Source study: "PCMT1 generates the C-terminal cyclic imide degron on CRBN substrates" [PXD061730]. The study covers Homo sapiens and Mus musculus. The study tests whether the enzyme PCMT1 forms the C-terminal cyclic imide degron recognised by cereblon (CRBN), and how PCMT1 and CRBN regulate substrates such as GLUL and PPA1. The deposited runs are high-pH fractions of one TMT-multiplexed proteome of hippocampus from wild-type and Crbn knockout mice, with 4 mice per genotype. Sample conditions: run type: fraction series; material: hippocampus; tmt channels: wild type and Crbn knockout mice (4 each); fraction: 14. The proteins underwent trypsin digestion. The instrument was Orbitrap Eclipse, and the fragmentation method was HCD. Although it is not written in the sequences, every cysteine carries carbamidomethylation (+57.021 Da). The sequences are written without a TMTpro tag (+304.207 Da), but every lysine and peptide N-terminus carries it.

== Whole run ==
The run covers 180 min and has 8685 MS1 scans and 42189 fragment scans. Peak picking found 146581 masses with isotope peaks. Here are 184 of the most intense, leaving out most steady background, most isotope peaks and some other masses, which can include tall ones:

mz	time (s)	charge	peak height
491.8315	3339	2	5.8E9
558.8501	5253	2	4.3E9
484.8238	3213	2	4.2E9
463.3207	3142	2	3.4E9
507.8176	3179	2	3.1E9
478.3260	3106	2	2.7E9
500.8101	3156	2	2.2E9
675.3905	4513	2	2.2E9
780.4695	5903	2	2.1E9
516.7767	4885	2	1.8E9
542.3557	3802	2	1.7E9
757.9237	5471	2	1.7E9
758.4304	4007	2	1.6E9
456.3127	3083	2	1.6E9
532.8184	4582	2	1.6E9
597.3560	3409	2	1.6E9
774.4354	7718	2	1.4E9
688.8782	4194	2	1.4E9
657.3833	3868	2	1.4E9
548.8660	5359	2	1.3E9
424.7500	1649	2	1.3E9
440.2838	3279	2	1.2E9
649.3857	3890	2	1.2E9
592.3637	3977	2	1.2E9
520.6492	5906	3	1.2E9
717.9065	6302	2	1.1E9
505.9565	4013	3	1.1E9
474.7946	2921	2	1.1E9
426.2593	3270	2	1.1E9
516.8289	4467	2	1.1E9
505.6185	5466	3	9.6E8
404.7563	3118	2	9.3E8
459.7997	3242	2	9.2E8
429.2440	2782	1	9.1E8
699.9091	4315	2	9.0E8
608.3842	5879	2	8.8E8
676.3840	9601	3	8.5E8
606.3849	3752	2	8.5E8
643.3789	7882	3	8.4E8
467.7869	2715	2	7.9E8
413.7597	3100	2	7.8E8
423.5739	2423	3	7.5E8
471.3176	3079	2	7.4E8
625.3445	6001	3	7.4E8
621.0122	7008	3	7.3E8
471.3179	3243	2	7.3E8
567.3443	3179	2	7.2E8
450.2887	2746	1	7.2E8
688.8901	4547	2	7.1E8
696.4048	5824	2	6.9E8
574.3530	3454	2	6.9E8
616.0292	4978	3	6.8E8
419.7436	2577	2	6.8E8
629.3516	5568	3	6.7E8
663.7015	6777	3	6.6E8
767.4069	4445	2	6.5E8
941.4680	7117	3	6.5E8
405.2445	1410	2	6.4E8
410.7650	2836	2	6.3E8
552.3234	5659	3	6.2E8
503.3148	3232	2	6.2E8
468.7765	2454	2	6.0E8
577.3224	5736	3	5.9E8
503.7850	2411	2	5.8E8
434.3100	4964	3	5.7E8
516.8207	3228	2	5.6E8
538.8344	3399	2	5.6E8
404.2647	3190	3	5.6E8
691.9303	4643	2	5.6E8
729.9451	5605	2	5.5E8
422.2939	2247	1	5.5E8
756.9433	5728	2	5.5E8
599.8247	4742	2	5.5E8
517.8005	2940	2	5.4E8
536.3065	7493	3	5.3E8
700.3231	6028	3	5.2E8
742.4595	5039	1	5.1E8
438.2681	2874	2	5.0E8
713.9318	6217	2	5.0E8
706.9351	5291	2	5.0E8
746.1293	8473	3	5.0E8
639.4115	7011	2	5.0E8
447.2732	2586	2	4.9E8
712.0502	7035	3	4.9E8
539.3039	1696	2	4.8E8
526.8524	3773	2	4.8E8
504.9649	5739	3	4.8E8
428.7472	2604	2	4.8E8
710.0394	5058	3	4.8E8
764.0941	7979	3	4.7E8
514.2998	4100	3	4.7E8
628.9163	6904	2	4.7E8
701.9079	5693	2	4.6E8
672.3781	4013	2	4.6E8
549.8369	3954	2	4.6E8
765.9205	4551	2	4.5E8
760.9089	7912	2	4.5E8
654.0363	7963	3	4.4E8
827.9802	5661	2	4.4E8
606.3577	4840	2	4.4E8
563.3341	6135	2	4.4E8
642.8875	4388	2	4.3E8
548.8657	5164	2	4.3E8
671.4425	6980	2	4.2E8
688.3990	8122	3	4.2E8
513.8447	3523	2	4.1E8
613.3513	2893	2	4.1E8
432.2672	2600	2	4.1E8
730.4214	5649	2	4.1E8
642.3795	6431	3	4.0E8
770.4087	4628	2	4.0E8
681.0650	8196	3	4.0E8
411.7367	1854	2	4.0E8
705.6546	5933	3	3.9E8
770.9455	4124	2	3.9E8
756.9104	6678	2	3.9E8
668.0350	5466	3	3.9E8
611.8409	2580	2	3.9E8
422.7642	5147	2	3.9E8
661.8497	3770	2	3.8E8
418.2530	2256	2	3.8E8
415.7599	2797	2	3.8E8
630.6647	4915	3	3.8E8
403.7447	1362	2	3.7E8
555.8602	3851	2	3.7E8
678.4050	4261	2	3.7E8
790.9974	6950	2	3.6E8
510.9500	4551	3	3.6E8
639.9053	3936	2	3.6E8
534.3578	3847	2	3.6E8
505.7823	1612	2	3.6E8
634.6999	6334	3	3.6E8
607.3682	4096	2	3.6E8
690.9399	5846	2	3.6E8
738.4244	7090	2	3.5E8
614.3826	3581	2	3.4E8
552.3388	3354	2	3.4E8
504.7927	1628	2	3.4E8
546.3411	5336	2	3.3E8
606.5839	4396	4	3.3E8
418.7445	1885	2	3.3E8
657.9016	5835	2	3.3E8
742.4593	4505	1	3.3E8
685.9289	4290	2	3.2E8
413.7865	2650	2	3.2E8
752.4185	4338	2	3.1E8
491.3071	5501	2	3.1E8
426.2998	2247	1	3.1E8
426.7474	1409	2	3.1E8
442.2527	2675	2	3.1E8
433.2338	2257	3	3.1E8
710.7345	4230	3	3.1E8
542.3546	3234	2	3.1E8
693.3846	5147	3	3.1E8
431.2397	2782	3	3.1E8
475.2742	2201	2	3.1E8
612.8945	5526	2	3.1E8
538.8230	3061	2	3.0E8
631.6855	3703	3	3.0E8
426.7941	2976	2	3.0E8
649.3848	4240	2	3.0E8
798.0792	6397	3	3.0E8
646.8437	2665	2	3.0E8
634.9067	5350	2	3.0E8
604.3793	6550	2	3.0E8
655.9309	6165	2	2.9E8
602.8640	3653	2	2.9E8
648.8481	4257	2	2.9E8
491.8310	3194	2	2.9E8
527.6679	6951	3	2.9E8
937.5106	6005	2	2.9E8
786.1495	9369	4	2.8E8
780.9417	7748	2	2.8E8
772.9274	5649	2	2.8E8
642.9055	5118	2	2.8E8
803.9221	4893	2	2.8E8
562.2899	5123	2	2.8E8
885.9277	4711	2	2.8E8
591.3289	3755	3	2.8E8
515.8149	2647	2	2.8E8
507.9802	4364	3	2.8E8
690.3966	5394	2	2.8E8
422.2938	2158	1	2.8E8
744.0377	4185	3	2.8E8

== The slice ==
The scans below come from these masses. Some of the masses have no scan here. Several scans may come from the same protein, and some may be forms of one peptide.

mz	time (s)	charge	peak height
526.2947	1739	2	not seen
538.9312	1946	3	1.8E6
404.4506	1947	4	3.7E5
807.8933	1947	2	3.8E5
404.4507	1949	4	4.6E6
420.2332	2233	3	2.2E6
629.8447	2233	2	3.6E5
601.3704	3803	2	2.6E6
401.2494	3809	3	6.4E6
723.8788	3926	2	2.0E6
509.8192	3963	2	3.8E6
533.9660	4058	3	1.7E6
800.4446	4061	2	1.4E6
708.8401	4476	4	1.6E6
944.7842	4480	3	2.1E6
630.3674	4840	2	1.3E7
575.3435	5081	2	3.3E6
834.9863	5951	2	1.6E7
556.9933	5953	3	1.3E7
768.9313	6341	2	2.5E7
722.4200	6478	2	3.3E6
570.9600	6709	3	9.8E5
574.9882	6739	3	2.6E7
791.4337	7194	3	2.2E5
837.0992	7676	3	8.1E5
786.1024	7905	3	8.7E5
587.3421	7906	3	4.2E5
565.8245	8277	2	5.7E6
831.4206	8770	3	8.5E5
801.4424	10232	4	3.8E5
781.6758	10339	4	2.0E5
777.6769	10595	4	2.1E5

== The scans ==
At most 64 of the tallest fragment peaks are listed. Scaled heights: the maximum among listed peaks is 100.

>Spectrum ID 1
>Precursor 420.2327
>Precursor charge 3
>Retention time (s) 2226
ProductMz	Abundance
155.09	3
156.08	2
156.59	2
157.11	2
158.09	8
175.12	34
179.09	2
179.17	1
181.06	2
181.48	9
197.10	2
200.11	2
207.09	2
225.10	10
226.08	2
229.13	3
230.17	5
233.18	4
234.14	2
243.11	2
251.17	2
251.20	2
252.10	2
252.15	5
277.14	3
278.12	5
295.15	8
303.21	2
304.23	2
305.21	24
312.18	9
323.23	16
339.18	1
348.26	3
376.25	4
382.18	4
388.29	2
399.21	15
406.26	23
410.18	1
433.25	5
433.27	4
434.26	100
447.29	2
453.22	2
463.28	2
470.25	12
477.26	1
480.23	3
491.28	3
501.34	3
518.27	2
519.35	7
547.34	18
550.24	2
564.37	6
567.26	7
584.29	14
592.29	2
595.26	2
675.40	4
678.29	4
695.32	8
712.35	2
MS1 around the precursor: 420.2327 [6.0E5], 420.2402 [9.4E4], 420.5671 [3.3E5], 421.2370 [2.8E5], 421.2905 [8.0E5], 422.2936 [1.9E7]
Interpretation: EIQNASHR - 99%
Source protein: Endoplasmic reticulum transmembrane helix translocase (Atp13a1, Q9EPE9)
Ions assigned: 156.59 y2++ | 157.11 y1-H2O | 158.09 y1-NH3 | 175.12 y1 | 197.10 int SH-CO | 200.11 y3++ | 207.09 int SH-H2O | 225.10 int SH | 243.11 int QN | 295.15 y2-NH3 | 305.21 whole tag | 312.18 y2 | 382.18 y3-NH3 | 399.21 y3 | 406.26 a1 | 410.18 int NASH | 434.26 b1 | 453.22 y4-NH3 | 470.25 y4 | 519.35 a2 | 547.34 b2 | 567.26 y5-NH3 | 584.29 y5 | 675.40 b3 | 695.32 y6-NH3 | 712.35 y6

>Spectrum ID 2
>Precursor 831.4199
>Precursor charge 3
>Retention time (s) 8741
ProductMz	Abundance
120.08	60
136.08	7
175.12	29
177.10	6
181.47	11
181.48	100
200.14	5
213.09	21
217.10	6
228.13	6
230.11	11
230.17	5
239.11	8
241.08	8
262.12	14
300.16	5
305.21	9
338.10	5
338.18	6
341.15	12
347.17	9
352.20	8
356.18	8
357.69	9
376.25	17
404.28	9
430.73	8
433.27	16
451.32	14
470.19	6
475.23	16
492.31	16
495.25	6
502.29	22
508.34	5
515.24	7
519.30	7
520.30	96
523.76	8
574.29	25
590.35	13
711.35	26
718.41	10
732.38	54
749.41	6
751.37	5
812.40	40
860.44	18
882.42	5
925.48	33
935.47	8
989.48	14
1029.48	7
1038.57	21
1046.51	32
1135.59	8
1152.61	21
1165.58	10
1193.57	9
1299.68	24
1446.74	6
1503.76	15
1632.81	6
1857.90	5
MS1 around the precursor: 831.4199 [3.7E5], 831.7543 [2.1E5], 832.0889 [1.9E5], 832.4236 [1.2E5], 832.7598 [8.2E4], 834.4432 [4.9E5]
Interpretation: AGSPDQEGFFNLLTHVQGDR - 99%
Source protein: Purkinje cell protein 2 (Pcp2, P12660)
Ions assigned: 120.08 imm F | 175.12 y1 | 200.14 int NL-CO | 213.09 int PD | 228.13 int NL | 239.11 int TH | 262.12 int FN | 305.21 whole tag | 338.18 int THV | 341.15 int PDQ | 347.17 y3 | 352.20 int LTH | 356.18 y6++ | 376.25 b1 | 433.27 b2 | 470.19 int PDQE | 475.23 y4 | 492.31 a3 | 502.29 b3-H2O | 520.30 b3 | 574.29 y5 | 711.35 y6 | 732.38 b5 | 812.40 y7 | 860.44 b6 | 925.48 y8 | 989.48 b7 | 1029.48 b8-NH3 | 1038.57 y9 | 1046.51 b8 | 1135.59 y10-NH3 | 1152.61 y10 | 1165.58 a9 | 1193.57 b9 | 1299.68 y11 | 1446.74 y12 | 1503.76 y13 | 1632.81 y14 | 1857.90 y16-H2O

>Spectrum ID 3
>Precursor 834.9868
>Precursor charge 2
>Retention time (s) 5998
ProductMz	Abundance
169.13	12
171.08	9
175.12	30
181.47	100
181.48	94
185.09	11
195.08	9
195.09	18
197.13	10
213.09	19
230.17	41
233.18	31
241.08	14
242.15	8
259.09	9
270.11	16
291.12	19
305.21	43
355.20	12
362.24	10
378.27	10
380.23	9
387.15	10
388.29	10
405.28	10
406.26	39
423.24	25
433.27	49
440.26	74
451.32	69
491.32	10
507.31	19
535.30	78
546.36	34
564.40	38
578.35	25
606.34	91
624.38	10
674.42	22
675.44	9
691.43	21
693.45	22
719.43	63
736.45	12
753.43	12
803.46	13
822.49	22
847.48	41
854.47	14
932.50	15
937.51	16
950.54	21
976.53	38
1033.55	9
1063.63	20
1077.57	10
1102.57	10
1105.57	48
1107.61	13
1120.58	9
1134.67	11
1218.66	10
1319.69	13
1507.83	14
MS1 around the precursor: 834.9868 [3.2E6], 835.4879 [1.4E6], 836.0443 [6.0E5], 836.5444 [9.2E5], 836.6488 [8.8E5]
Interpretation: TEALQEELK - 99%
Source protein: Microtubule cross-linking factor 3 (Mtcl3, Q6NZL0)
Ions assigned: 241.08 int EE-H2O | 242.15 int LQ | 259.09 int EE | 305.21 whole tag | 378.27 a1 | 387.15 int QEE | 406.26 b1 | 451.32 y1 | 507.31 a2 | 535.30 b2 | 564.40 y2 | 578.35 a3 | 606.34 b3 | 675.44 y3-H2O | 691.43 a4 | 693.45 y3 | 719.43 b4 | 822.49 y4 | 847.48 b5 | 950.54 y5 | 976.53 b6 | 1063.63 y6 | 1077.57 a7 | 1105.57 b7 | 1134.67 y7 | 1218.66 b8

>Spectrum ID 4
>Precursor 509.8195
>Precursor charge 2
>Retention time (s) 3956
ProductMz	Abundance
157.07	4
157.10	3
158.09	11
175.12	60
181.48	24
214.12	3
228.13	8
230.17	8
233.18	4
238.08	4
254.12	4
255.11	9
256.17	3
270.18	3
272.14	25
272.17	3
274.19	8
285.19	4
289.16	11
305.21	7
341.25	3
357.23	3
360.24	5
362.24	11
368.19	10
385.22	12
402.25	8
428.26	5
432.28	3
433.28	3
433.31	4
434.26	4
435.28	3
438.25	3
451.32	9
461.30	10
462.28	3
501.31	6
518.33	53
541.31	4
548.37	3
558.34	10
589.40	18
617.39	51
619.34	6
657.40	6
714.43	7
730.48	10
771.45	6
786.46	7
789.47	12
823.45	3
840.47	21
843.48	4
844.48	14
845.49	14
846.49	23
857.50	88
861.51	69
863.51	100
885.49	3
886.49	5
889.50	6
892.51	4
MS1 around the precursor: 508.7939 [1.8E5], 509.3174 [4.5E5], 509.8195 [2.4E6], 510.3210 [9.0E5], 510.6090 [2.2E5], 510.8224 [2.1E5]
Interpretation: GVGVLNR - 99%
Source protein: Heat shock 70 kDa protein 12A (Hspa12a, Q8K0U4) (or a close relative)
Ions assigned: 158.09 y1-NH3 | 175.12 y1 | 256.17 int VGV | 270.18 int GVL | 272.14 y2-NH3 | 289.16 y2 | 305.21 whole tag | 362.24 b1 | 385.22 y3-NH3 | 402.25 y3 | 433.31 a2 | 461.30 b2 | 501.31 y4 | 518.33 b3 | 541.31 y5-NH3 | 558.34 y5 | 589.40 a4 | 617.39 b4 | 657.40 y6 | 730.48 b5

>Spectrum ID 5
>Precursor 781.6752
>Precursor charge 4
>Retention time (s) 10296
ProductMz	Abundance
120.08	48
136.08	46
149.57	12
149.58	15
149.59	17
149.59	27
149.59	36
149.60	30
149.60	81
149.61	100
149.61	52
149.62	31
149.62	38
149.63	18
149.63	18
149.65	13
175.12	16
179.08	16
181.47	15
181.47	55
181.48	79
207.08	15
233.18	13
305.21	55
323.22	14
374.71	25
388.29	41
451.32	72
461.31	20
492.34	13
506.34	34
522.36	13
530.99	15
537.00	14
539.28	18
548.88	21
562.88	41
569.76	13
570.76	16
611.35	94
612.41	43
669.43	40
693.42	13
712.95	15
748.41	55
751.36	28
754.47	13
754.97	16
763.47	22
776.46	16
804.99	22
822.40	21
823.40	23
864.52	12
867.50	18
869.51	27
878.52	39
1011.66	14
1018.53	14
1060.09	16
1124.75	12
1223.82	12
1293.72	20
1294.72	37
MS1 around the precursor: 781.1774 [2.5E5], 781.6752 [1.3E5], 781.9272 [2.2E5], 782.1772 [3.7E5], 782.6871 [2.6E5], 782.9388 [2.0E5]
Interpretation: M[+15.9949]SPDAMNALFKPTIDSIIEHLR - 90%
Source protein: Heat shock 70 kDa protein 12A (Hspa12a, Q8K0U4)
Ions assigned: 120.08 imm F | 175.12 y1 | 305.21 whole tag | 539.28 b2 | 751.36 b4 | 822.40 b5 | 867.50 y7 | 1293.72 y11
Probable second peptide in the scan: RPLVLQLVNSTTEYAEFLHCK, 4+, precursor 782.44. Ions: 451.32 y1 | 611.35 y2 | 748.41 y3 | 1011.66 b6 | 1124.75 b7 | 1223.82 b8

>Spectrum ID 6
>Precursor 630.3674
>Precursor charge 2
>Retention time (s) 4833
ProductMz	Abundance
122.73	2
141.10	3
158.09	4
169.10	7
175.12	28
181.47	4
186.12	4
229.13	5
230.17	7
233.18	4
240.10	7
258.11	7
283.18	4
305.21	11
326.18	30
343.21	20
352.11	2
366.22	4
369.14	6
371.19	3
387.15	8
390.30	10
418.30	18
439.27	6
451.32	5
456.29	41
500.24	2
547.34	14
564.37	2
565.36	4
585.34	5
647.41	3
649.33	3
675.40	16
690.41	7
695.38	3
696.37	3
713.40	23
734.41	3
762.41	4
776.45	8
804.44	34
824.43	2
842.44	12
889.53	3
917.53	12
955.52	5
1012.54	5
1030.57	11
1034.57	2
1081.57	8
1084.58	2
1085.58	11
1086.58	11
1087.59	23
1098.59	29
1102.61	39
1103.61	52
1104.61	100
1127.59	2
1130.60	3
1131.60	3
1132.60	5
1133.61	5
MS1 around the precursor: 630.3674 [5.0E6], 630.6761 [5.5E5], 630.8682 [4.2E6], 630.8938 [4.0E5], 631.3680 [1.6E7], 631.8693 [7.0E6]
Interpretation: LEQELPAR - 50%; IEQELPAR - 50%
The I/L forms fit the peaks equally well.
Source protein: Neuronal pentraxin receptor (Nptxr, Q99J85)
Ions assigned (best match): 158.09 y1-NH3 | 175.12 y1 | 229.13 y2-NH3 | 305.21 whole tag | 326.18 y3-NH3 | 343.21 y3 | 369.14 int EQE-H2O | 371.19 int QEL | 387.15 int EQE | 390.30 a1 | 418.30 b1 | 439.27 y4-NH3 | 456.29 y4 | 500.24 int EQEL | 547.34 b2 | 585.34 y5 | 647.41 a3 | 675.40 b3 | 695.38 y6-H2O | 696.37 y6-NH3 | 713.40 y6 | 776.45 a4 | 804.44 b4 | 824.43 y7-H2O | 842.44 y7 | 889.53 a5 | 917.53 b5

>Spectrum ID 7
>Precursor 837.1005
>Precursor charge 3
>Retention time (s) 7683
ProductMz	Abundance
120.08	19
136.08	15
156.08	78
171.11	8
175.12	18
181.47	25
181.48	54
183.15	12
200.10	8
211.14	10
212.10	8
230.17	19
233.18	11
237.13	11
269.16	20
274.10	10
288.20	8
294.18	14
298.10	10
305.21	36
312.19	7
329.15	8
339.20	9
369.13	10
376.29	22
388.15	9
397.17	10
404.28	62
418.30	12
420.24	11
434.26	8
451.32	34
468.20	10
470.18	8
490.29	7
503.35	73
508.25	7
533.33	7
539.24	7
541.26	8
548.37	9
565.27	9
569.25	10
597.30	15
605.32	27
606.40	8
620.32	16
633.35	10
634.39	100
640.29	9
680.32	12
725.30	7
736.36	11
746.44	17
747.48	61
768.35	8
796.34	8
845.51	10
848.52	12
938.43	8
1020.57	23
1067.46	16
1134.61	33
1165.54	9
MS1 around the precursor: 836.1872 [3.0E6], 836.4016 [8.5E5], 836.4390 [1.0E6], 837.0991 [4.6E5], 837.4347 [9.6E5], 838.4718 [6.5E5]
Interpretation: VVMITGDNPLTACHVAQELH - 99%
Source protein: Endoplasmic reticulum transmembrane helix translocase (Atp13a1, Q9EPE9)
Ions assigned: 156.08 y1 | 171.11 int VA | 183.15 int PL-CO | 200.10 int AQ | 211.14 int PL | 212.10 int NP | 237.13 int HV | 269.16 y2 | 274.10 int TGD | 294.18 int PLT-H2O | 298.10 int CH | 305.21 whole tag | 312.19 int PLT | 329.15 int AQE | 369.13 int ACH | 376.29 a1 | 388.15 int TGDN | 397.17 int CHV | 404.28 b1 | 468.20 int ACHV | 470.18 int TACH | 503.35 b2 | 508.25 y4-H2O | 597.30 y5 | 606.40 a3 | 634.39 b3 | 680.32 int PLTACH | 736.36 y13-H2O++ | 747.48 b4 | 848.52 b5 | 1020.57 b7 | 1134.61 b8 | 1165.54 y10

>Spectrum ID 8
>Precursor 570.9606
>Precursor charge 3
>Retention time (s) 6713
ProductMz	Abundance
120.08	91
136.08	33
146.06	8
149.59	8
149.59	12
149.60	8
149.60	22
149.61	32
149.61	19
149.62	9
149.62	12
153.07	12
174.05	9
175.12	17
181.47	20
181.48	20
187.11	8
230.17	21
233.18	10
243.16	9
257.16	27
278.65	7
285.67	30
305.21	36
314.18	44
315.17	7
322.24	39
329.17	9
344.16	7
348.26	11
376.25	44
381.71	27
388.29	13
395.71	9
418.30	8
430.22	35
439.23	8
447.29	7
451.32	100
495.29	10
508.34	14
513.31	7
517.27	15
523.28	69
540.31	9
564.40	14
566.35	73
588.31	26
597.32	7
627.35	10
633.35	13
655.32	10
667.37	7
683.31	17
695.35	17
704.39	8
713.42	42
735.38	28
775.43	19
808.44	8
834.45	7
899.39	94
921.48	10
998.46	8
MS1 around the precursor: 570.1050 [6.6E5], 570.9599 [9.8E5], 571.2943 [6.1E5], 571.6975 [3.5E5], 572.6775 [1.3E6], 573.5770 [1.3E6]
Interpretation: W[+31.9898]CTDVFDK - 90%
Source protein: Heat shock 70 kDa protein 12A (Hspa12a, Q8K0U4)
Ions assigned: 120.08 imm F | 305.21 whole tag | 451.32 y1 | 495.29 a1 | 523.28 b1 | 566.35 y2 | 655.32 a2 | 683.31 b2 | 713.42 y3 | 899.39 b4 | 998.46 b5

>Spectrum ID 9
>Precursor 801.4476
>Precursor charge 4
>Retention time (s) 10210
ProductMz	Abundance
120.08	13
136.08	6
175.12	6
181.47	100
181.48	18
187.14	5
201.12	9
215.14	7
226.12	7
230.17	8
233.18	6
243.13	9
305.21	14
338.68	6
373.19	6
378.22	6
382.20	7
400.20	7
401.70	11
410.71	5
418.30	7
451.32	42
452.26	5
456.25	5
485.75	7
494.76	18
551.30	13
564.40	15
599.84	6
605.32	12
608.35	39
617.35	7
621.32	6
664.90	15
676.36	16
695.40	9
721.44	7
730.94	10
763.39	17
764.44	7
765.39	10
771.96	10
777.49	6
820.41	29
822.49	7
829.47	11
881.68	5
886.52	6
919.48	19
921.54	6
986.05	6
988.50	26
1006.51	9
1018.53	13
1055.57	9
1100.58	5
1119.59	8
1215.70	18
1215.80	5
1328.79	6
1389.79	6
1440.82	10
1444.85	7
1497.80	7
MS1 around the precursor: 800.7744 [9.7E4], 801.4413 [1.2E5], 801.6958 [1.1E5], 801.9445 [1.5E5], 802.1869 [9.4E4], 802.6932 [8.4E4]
Interpretation: EGNASGVSLLEALDTILPPTRPTDK - 99%
Source protein: Elongation factor 1-alpha 2 (Eef1a2, P62631)
Ions assigned: 187.14 int TI-CO | 201.12 int SL | 215.14 int TI | 243.13 int LE | 305.21 whole tag | 451.32 y1 | 452.26 y5-NH3++ | 456.25 int TRPT | 599.84 y8-NH3++ | 605.32 b3 | 608.35 y8++ | 664.90 y9++ | 676.36 b4 | 695.40 y16+++ | 721.44 y10++ | 763.39 b5 | 764.44 y4 | 771.96 y11++ | 820.41 b6 | 829.47 y12++ | 919.48 b7 | 921.54 y14++ | 986.05 y15++ | 988.50 b8-H2O | 1006.51 b8 | 1119.59 b9 | 1215.70 y8 | 1328.79 y9

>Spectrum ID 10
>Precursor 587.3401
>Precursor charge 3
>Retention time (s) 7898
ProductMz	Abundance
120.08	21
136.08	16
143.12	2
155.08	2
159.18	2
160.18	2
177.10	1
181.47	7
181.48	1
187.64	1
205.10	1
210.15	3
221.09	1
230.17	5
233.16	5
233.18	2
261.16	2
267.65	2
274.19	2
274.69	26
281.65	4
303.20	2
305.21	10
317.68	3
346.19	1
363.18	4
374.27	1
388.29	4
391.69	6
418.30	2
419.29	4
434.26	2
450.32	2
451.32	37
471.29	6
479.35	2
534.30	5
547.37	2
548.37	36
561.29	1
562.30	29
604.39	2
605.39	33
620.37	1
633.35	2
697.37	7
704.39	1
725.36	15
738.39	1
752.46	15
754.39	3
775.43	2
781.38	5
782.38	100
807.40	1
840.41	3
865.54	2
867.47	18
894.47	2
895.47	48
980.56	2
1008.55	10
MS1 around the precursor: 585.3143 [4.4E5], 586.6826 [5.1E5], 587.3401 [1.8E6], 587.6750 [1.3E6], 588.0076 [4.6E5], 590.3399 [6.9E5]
Interpretation: PCYGILFGPK - 99%
Source protein: Cysteine-rich protein 2 (Crip2, Q9DCT8)
Ions assigned: 120.08 imm F | 136.08 imm Y | 155.08 int GP | 177.10 int FG-CO | 205.10 int FG | 221.09 int YG | 233.16 int LF-CO | 261.16 int LF | 274.69 y2++ | 303.20 y3++ | 305.21 whole tag | 374.27 a1 | 451.32 y1 | 534.30 a2 | 548.37 y2 | 562.30 b2 | 605.39 y3 | 697.37 a3 | 725.36 b3 | 752.46 y4 | 754.39 a4 | 782.38 b4 | 865.54 y5 | 867.47 a5 | 895.47 b5 | 980.56 a6 | 1008.55 b6

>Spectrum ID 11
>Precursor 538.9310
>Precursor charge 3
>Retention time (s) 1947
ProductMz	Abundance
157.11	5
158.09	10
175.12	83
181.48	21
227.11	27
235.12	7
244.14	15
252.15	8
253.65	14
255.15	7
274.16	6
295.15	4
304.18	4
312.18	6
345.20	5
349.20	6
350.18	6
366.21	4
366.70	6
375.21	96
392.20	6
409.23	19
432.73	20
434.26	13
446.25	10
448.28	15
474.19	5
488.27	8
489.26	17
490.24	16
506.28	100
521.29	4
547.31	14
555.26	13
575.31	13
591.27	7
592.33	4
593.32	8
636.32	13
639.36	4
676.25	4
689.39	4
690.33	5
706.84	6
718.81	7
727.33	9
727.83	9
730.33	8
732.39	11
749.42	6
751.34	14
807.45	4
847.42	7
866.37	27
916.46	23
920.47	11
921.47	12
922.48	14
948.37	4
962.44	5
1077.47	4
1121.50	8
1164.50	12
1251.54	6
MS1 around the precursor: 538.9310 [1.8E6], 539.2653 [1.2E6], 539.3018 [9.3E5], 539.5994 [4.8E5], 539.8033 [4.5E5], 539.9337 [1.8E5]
Interpretation: ESDDDSRPPHR - 99%
Source protein: Microtubule cross-linking factor 3 (Mtcl3, Q6NZL0)
Ions assigned: 157.11 y1-H2O | 158.09 y1-NH3 | 175.12 y1 | 235.12 int PH | 244.14 int SR | 253.65 y4++ | 295.15 y2-NH3 | 312.18 y2 | 366.21 y6-H2O++ | 366.70 y6-NH3++ | 375.21 y6++ | 392.20 y3-NH3 | 409.23 y3 | 432.73 y7++ | 434.26 b1 | 474.19 int DDSR | 488.27 y4-H2O | 489.26 y4-NH3 | 490.24 y8++ | 506.28 y4 | 521.29 b2 | 555.26 b7++ | 591.27 y10++ | 636.32 b3 | 732.39 y6-NH3 | 749.42 y6 | 751.34 b4 | 847.42 y7-NH3 | 866.37 b5 | 962.44 y8-NH3 | 1077.47 y9-NH3 | 1164.50 y10-NH3

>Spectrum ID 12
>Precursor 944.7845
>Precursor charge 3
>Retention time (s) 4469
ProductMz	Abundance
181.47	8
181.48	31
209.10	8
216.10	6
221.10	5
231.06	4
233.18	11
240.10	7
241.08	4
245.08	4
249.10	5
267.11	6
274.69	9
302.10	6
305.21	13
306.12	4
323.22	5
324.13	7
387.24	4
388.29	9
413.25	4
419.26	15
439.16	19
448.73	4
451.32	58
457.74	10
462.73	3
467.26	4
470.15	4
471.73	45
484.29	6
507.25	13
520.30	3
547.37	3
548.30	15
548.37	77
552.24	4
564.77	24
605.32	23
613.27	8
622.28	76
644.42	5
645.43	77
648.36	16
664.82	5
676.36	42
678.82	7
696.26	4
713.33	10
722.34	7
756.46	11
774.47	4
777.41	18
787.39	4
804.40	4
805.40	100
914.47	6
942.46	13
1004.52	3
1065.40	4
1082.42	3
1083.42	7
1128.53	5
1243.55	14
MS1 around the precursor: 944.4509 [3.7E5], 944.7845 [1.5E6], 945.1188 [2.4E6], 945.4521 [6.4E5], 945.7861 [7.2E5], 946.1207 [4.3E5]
Interpretation: NEGAEHADDLSQQEDDEPPK - 99%
Source protein: Ankyrin repeat and sterile alpha motif domain-containing protein 1B (Anks1b, Q8BIZ1)
Ions assigned: 209.10 int HA | 216.10 int SQ | 231.06 int DD | 245.08 int ED | 249.10 int EH-H2O | 267.11 int EH | 274.69 y2++ | 302.10 int ADD | 305.21 whole tag | 323.22 y3++ | 324.13 int HAD | 419.26 b1 | 439.16 int HADD | 451.32 y1 | 462.73 b6-H2O++ | 471.73 b6++ | 507.25 b7++ | 520.30 a2 | 548.30 b2 | 548.37 y2 | 564.77 b8++ | 605.32 b3 | 613.27 b9-H2O++ | 622.28 b9++ | 645.43 y3 | 648.36 a4 | 676.36 b4 | 678.82 b10++ | 713.33 b11-H2O++ | 722.34 b11++ | 756.46 y4-H2O | 774.47 y4 | 777.41 a5 | 787.39 b5-H2O | 805.40 b5 | 914.47 a6 | 942.46 b6 | 1004.52 y6 | 1128.53 b8 | 1243.55 b9

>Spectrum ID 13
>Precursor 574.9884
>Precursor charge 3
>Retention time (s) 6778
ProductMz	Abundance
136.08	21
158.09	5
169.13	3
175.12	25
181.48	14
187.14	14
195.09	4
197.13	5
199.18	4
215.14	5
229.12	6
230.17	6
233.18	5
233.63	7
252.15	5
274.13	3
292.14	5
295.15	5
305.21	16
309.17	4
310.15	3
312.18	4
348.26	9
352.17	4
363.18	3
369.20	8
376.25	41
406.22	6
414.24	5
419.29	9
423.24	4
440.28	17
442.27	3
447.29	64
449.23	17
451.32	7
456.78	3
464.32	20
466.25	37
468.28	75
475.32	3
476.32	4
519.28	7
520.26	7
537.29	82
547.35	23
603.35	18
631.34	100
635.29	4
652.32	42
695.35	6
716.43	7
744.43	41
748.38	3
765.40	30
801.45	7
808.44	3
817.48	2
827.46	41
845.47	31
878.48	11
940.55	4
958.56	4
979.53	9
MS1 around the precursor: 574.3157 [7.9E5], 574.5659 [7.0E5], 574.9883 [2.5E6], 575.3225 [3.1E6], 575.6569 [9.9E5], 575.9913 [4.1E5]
Interpretation: YYITIIDAPGHR - 99%
Source protein: Elongation factor 1-alpha 2 (Eef1a2, P62631)
Ions assigned: 136.08 imm Y | 158.09 y1-NH3 | 175.12 y1 | 187.14 int IT-CO | 195.09 int GH | 197.13 int IT-H2O | 215.14 int IT | 229.12 int ID | 233.63 y4++ | 292.14 int PGH | 295.15 y2-NH3 | 305.21 whole tag | 312.18 y2 | 352.17 y3-NH3 | 363.18 int APGH | 369.20 y3 | 440.28 a1 | 449.23 y4-NH3 | 466.25 y4 | 468.28 b1 | 520.26 y5-NH3 | 537.29 y5 | 603.35 a2 | 631.34 b2 | 635.29 y6-NH3 | 652.32 y6 | 716.43 a3 | 744.43 b3 | 748.38 y7-NH3 | 765.40 y7 | 817.48 a4 | 827.46 b4-H2O | 845.47 b4 | 878.48 y8 | 940.55 b5-H2O | 958.56 b5 | 979.53 y9

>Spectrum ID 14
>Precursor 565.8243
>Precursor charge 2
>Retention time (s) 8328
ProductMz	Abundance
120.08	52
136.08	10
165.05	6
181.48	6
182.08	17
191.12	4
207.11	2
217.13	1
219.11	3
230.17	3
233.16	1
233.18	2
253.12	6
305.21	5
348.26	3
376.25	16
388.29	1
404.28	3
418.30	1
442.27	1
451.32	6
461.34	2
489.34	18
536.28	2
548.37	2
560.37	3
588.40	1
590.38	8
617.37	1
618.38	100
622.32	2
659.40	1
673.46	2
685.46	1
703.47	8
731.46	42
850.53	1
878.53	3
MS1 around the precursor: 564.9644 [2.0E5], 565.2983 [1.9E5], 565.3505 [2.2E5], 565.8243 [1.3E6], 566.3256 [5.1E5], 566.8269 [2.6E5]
Interpretation: ALEIFAY - 99%
Source protein: Heat shock 70 kDa protein 12A (Hspa12a, Q8K0U4)
Ions assigned: 120.08 imm F | 136.08 imm Y | 182.08 y1 | 191.12 int FA-CO | 219.11 int FA | 253.12 y2 | 305.21 whole tag | 348.26 a1 | 376.25 b1 | 461.34 a2 | 489.34 b2 | 590.38 a3 | 618.38 b3 | 703.47 a4 | 731.46 b4 | 850.53 a5 | 878.53 b5

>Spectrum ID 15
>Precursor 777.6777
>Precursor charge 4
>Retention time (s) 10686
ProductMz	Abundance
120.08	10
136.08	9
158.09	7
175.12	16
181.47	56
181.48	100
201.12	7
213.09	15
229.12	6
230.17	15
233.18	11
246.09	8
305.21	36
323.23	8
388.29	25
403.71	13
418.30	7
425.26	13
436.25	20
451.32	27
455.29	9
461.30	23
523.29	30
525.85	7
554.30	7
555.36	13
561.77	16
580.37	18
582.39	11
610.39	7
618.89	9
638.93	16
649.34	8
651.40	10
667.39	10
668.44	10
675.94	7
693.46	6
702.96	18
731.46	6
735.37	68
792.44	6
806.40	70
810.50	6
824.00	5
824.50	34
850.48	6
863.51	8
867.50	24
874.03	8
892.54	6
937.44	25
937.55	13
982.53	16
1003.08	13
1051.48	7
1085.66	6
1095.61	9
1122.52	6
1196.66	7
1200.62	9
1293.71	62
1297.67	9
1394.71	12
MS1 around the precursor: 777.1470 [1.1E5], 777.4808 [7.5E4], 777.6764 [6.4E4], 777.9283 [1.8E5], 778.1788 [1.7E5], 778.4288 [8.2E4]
Relative to scan 5, this peptide measures about 15.99 Da lighter. Shared peaks include scan 5's y1, y7 and y11. Moved by the same mass: scan 5's b2 to 523.29, b4 to 735.37, b5 to 806.40.
Interpretation: MSPDAMNALFKPTIDSIIEHLR - 99%
Source protein: Heat shock 70 kDa protein 12A (Hspa12a, Q8K0U4)
Ions assigned: 120.08 imm F | 158.09 y1-NH3 | 175.12 y1 | 305.21 whole tag | 425.26 y3 | 436.25 b1 | 523.29 b2 | 554.30 y4 | 667.39 y5 | 693.46 int LFK | 735.37 b4 | 806.40 b5 | 850.48 y7-NH3 | 863.51 y12++ | 867.50 y7 | 937.44 b6 | 982.53 y8 | 1051.48 b7 | 1095.61 y9 | 1122.52 b8 | 1196.66 y10 | 1293.71 y11

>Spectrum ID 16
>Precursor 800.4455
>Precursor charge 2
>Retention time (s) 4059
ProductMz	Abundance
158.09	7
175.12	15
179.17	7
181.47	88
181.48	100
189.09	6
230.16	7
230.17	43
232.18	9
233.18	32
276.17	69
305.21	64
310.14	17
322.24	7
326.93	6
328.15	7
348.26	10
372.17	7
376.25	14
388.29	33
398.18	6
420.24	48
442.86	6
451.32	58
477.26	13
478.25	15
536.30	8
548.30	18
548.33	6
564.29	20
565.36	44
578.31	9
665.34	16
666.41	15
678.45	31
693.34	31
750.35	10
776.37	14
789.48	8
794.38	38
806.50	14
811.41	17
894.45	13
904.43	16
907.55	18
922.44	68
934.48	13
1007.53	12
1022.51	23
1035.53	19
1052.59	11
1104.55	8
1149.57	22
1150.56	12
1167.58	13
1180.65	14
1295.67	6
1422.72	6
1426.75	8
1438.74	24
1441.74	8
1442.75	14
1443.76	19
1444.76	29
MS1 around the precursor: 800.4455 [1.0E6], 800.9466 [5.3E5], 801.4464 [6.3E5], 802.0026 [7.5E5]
Interpretation: DGSEQISQK - 95%
Source protein: Transcription regulator protein BACH1 (BACH1, O14867, Homo sapiens)
Ions assigned: 305.21 whole tag | 420.24 b1 | 451.32 y1 | 477.26 b2 | 536.30 a3 | 564.29 b3 | 665.34 a4 | 666.41 y3 | 693.34 b4 | 907.55 y5 | 934.48 b6 | 1149.57 b8 | 1180.65 y8

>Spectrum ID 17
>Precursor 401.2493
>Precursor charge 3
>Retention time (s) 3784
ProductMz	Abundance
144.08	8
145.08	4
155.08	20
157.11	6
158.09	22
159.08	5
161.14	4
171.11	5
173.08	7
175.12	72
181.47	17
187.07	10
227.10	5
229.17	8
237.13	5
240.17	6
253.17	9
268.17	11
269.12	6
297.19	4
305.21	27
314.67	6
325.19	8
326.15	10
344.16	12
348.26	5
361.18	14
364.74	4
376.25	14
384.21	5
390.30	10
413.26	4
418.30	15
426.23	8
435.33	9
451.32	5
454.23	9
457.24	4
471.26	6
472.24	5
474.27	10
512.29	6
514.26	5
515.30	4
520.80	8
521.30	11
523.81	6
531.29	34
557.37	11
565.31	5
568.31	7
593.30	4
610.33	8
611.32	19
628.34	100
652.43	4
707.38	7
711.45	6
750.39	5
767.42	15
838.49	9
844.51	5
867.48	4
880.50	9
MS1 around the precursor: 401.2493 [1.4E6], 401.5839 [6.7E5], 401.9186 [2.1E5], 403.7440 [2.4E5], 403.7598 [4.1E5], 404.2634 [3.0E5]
Interpretation: LRPGLGER - 99%
Source protein: Gamma-aminobutyric acid receptor subunit alpha-1 (Gabra1, P62812) (or a close relative)
Ions assigned: 155.08 int PG | 157.11 y1-H2O | 158.09 y1-NH3 | 159.08 int GE-CO | 171.11 int GL | 175.12 y1 | 187.07 int GE | 268.17 int PGL | 305.21 whole tag | 314.67 y6++ | 325.19 int PGLG | 344.16 y3-NH3 | 361.18 y3 | 364.74 b4++ | 384.21 y7-NH3++ | 390.30 a1 | 418.30 b1 | 454.23 int PGLGE | 457.24 y4-NH3 | 474.27 y4 | 514.26 y5-NH3 | 531.29 y5 | 557.37 b2-NH3 | 610.33 y6-H2O | 611.32 y6-NH3 | 628.34 y6 | 711.45 b4-NH3 | 767.42 y7-NH3

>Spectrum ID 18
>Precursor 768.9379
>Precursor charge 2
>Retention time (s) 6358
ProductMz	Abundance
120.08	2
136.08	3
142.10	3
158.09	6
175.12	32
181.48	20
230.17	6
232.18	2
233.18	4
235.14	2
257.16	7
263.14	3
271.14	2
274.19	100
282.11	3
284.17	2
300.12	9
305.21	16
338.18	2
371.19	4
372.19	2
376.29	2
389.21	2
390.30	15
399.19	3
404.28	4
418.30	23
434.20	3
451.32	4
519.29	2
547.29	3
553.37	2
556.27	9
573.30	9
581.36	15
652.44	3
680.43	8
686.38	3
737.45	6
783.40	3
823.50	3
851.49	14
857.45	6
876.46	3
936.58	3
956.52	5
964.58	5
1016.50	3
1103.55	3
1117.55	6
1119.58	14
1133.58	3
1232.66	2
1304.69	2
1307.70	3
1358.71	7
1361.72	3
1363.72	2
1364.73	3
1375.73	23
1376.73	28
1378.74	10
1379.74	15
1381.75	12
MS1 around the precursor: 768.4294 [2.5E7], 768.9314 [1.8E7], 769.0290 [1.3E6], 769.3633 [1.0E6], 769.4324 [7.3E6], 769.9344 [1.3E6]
Interpretation: IYVGNLPSDVR - 99%
Source protein: Serine/arginine-rich splicing factor 9 (Srsf9, Q9D0B0)
Ions assigned: 136.08 imm Y | 158.09 y1-NH3 | 175.12 y1 | 235.14 int YV-CO | 257.16 y2-NH3 | 263.14 int YV | 271.14 int VGN | 274.19 y2 | 282.11 int PSD-H2O | 300.12 int PSD | 305.21 whole tag | 372.19 y3-NH3 | 389.21 y3 | 390.30 a1 | 399.19 int PSDV | 418.30 b1 | 434.20 int YVGN | 553.37 a2 | 556.27 y5-NH3 | 573.30 y5 | 581.36 b2 | 652.44 a3 | 680.43 b3 | 686.38 y6 | 737.45 b4 | 783.40 y7-NH3 | 823.50 a5 | 851.49 b5 | 857.45 y8 | 936.58 a6 | 956.52 y9 | 964.58 b6 | 1119.58 y10

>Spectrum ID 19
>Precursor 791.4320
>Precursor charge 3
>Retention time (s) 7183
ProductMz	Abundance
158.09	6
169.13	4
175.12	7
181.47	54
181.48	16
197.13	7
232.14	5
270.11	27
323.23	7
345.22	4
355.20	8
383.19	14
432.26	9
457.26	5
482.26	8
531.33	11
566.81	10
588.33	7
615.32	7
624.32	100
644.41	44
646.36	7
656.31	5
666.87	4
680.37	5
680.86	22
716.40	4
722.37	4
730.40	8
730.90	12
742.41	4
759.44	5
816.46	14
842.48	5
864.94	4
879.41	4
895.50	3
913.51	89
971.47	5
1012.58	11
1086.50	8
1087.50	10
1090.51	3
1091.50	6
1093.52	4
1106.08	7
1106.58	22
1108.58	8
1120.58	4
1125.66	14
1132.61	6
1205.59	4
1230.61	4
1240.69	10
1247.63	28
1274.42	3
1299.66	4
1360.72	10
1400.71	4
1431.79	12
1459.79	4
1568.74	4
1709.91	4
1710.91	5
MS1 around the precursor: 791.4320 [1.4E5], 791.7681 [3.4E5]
Interpretation: W[+15.9949]RPVASDDIVPGDIVSIGR - 75%
Source protein: Endoplasmic reticulum transmembrane helix translocase (Atp13a1, Q9EPE9), if the peptide is right
Ions assigned: 158.09 y1-NH3 | 169.13 int PV-CO | 175.12 y1 | 197.13 int PV | 232.14 y2 | 270.11 int PGD | 345.22 y3 | 355.20 int PVAS | 383.19 int PGDI | 432.26 y4 | 457.26 y9++ | 482.26 int PGDIV | 531.33 y5 | 566.81 b7++ | 615.32 b8-H2O++ | 624.32 b8++ | 644.41 y6 | 646.36 b2-NH3 | 680.86 b9++ | 730.40 b10++ | 730.90 b10++ 13C | 742.41 y7-NH3 | 759.44 y7 | 816.46 y8 | 842.48 b4-NH3 | 864.94 b13++ | 895.50 y9-H2O | 913.51 y9 | 1012.58 y10 | 1125.66 y11 | 1132.61 b7 | 1230.61 b8-NH3 | 1240.69 y12 | 1247.63 b8 | 1360.72 b9 | 1431.79 a10 | 1459.79 b10 | 1709.91 y17 | 1710.91 y17 13C

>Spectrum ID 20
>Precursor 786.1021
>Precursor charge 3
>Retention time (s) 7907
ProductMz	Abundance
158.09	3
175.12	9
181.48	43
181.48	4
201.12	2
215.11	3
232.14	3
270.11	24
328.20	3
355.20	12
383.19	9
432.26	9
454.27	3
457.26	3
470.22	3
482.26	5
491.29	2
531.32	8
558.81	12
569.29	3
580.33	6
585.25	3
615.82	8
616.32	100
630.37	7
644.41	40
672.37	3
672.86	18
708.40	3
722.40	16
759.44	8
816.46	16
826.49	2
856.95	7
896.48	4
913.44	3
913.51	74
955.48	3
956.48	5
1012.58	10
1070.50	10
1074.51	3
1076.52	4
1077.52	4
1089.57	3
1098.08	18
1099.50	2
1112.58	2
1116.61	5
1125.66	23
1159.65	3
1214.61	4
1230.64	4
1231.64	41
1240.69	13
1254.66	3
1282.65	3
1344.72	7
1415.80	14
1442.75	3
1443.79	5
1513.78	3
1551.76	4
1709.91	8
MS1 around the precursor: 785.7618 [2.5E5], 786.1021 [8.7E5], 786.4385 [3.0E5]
Interpretation: WRPVASDDIVPGDIVSIGR - 99%
Source protein: Endoplasmic reticulum transmembrane helix translocase (Atp13a1, Q9EPE9)
Ions assigned: 158.09 y1-NH3 | 175.12 y1 | 201.12 int SI | 215.11 y2-NH3 | 232.14 y2 | 270.11 int PGD | 328.20 y3-NH3 | 355.20 int PVAS | 383.19 int PGDI | 432.26 y4 | 457.26 y9++ | 470.22 int PVASD | 482.26 int PGDIV | 491.29 b1 | 531.32 y5 | 558.81 b7++ | 569.29 int PGDIVS | 585.25 int PVASDD | 616.32 b8++ | 630.37 b2-NH3 | 644.41 y6 | 672.86 b9++ | 722.40 b10++ | 759.44 y7 | 816.46 y8 | 826.49 b4-NH3 | 856.95 b13++ | 896.48 y9-NH3 | 913.51 y9 | 1012.58 y10 | 1116.61 b7 | 1125.66 y11 | 1214.61 b8-NH3 | 1231.64 b8 | 1240.69 y12 | 1344.72 b9 | 1415.80 a10 | 1442.75 y14 | 1443.79 b10 | 1513.78 y15 | 1709.91 y17

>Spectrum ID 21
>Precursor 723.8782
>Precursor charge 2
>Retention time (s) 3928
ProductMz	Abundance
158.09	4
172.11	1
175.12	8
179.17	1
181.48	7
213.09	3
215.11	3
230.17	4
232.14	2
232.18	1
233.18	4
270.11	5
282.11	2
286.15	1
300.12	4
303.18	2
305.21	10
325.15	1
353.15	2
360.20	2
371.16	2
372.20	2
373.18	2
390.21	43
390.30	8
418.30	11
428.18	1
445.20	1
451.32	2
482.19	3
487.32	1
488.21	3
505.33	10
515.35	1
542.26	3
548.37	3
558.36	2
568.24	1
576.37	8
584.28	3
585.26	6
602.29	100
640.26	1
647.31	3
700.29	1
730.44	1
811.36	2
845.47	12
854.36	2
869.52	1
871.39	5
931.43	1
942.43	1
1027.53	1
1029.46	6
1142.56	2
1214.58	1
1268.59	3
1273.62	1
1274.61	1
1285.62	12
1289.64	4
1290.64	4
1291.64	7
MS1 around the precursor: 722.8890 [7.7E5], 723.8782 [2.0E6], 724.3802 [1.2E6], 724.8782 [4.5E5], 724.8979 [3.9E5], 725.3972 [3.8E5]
Interpretation: ISAPGDPDSAGR - 99%
Source protein: Transmembrane protein with metallophosphoesterase domain (Tmppe, D3Z286)
Ions assigned: 158.09 y1-NH3 | 175.12 y1 | 213.09 int DP | 215.11 y2-NH3 | 232.14 y2 | 270.11 int PGD | 282.11 int PDS-H2O | 286.15 y3-NH3 | 300.12 int PDS | 303.18 y3 | 305.21 whole tag | 371.16 int PDSA | 372.20 y4-H2O | 373.18 y4-NH3 | 390.21 y4 | 390.30 a1 | 418.30 b1 | 428.18 int PDSAG | 482.19 int PGDPD | 487.32 b2-H2O | 488.21 y5-NH3 | 505.33 b2 | 548.37 a3 | 558.36 b3-H2O | 576.37 b3 | 584.28 y6-H2O | 585.26 y6-NH3 | 602.29 y6 | 700.29 y7-NH3 | 730.44 b5 | 845.47 b6 | 854.36 y9-NH3 | 871.39 y9 | 942.43 y10 | 1029.46 y11

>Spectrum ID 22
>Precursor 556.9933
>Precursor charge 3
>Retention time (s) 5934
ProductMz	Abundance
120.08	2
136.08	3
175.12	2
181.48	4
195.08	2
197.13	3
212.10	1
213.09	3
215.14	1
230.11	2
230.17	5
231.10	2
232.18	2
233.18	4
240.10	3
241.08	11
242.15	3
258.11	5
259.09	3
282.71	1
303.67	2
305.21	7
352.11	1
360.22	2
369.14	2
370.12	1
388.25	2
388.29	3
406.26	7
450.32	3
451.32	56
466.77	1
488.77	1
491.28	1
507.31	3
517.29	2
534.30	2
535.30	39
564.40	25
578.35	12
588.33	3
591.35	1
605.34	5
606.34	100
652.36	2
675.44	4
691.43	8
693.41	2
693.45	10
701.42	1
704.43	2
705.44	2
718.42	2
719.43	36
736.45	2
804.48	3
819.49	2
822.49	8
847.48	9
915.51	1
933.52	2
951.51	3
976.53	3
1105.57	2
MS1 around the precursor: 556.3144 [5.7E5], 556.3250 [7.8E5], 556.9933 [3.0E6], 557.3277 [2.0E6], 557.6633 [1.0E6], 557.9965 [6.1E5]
Same neutral mass as scan 3, at another charge. The peaks in common include that scan's b4, b5, b6, b7, y1, y2, y3 and y4.
Interpretation: TEALQEELK - 99%
Source protein: Microtubule cross-linking factor 3 (Mtcl3, Q6NZL0)
Ions assigned: 230.11 int QE-CO | 231.10 int EE-CO | 240.10 int QE-H2O | 241.08 int EE-H2O | 242.15 int LQ | 258.11 int QE | 259.09 int EE | 282.71 y2++ | 305.21 whole tag | 406.26 b1 | 451.32 y1 | 466.77 y5-H2O++ | 507.31 a2 | 517.29 b2-H2O | 535.30 b2 | 564.40 y2 | 578.35 a3 | 588.33 b3-H2O | 606.34 b3 | 675.44 y3-H2O | 691.43 a4 | 693.45 y3 | 701.42 b4-H2O | 719.43 b4 | 804.48 y4-H2O | 819.49 a5 | 822.49 y4 | 847.48 b5 | 933.52 y5-NH3 | 976.53 b6 | 1105.57 b7

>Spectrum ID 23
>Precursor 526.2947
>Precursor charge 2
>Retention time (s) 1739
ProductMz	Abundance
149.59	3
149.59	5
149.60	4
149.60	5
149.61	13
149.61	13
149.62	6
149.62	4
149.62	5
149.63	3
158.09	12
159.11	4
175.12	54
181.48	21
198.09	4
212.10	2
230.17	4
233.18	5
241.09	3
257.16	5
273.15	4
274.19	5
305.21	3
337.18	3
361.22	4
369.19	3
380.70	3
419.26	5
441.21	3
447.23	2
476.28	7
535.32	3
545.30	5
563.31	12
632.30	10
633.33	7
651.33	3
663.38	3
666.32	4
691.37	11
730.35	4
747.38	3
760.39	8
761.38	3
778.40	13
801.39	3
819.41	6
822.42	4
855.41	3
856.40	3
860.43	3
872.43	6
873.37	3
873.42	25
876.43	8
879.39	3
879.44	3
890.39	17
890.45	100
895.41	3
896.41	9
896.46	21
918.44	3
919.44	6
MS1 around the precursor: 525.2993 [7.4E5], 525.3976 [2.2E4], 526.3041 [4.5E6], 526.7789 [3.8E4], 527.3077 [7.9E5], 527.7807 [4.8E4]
Interpretation: NGSQSVR - 99%
Source protein: Ankyrin repeat and sterile alpha motif domain-containing protein 1B (Anks1b, Q8BIZ1)
Ions assigned: 158.09 y1-NH3 | 175.12 y1 | 257.16 y2-NH3 | 274.19 y2 | 305.21 whole tag | 361.22 y3 | 419.26 b1 | 476.28 b2 | 535.32 a3 | 545.30 b3-H2O | 563.31 b3 | 633.33 y6 | 663.38 a4 | 691.37 b4 | 760.39 b5-H2O | 761.38 b5-NH3 | 778.40 b5

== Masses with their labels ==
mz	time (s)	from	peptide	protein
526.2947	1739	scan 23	NGSQSVR	Anks1b
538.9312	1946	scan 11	ESDDDSRPPHR	Mtcl3
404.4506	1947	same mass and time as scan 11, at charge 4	ESDDDSRPPHR	Mtcl3
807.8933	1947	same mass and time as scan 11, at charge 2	ESDDDSRPPHR	Mtcl3
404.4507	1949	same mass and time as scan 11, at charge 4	ESDDDSRPPHR	Mtcl3
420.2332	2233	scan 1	EIQNASHR	Atp13a1
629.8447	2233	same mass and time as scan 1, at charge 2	EIQNASHR	Atp13a1
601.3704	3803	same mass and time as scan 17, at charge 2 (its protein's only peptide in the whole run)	LRPGLGER	Gabra1 (or a close relative) (rests on one peptide)
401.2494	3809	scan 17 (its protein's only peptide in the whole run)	LRPGLGER	Gabra1 (or a close relative) (rests on one peptide)
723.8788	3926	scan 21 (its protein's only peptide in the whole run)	ISAPGDPDSAGR	Tmppe (rests on one peptide)
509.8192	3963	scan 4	GVGVLNR	Hspa12a (or a close relative)
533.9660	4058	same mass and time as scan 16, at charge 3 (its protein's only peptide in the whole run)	DGSEQISQK	BACH1 (rests on one peptide)
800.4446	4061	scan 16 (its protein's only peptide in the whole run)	DGSEQISQK	BACH1 (rests on one peptide)
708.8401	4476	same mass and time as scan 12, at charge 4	NEGAEHADDLSQQEDDEPPK	Anks1b
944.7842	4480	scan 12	NEGAEHADDLSQQEDDEPPK	Anks1b
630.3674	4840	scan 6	LEQELPAR (I or L uncertain)	Nptxr
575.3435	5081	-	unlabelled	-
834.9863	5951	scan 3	TEALQEELK	Mtcl3
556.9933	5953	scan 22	TEALQEELK	Mtcl3
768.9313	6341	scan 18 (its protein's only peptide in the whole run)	IYVGNLPSDVR	Srsf9 (rests on one peptide)
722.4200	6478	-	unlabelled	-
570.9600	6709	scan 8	W[+31.9898]CTDVFDK	Hspa12a
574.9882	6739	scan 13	YYITIIDAPGHR	Eef1a2
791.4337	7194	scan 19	W[+15.9949]RPVASDDIVPGDIVSIGR (uncertain)	Atp13a1, if the peptide is right
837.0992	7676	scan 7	VVMITGDNPLTACHVAQELH	Atp13a1
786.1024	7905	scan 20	WRPVASDDIVPGDIVSIGR	Atp13a1
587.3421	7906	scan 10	PCYGILFGPK	Crip2
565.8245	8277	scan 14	ALEIFAY	Hspa12a
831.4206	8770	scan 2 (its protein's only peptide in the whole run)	AGSPDQEGFFNLLTHVQGDR	Pcp2 (rests on one peptide)
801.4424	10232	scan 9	EGNASGVSLLEALDTILPPTRPTDK	Eef1a2
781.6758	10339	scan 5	M[+15.9949]SPDAMNALFKPTIDSIIEHLR	Hspa12a
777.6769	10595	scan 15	MSPDAMNALFKPTIDSIIEHLR	Hspa12a

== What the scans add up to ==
- Scans 1, 7 and 20: 3 peptides of Endoplasmic reticulum transmembrane helix translocase (Atp13a1, Q9EPE9). These scans cover residues 306-324 and 732-759 of its 1200 residues. Scan 19 may belong here too.
- Scans 3, 11 and 22: 2 peptides of Microtubule cross-linking factor 3 (Mtcl3, Q6NZL0). These scans cover residues 696-704 and 759-769 of its 945 residues.
- Scans 4, 5, 8, 14 and 15: 4 peptides of Heat shock 70 kDa protein 12A (Hspa12a, Q8K0U4). These scans cover residues 165-171, 443-464, 538-544 and 563-570 of its 675 residues. 1 of the peptides could also come from a close relative.
- Scans 9 and 13: 2 peptides of Elongation factor 1-alpha 2 (Eef1a2, P62631). These scans cover residues 85-96 and 220-244 of its 463 residues.
- Scans 12 and 23: 2 peptides of Ankyrin repeat and sterile alpha motif domain-containing protein 1B (Anks1b, Q8BIZ1). These scans cover residues 371-377 and 579-598 of its 1259 residues.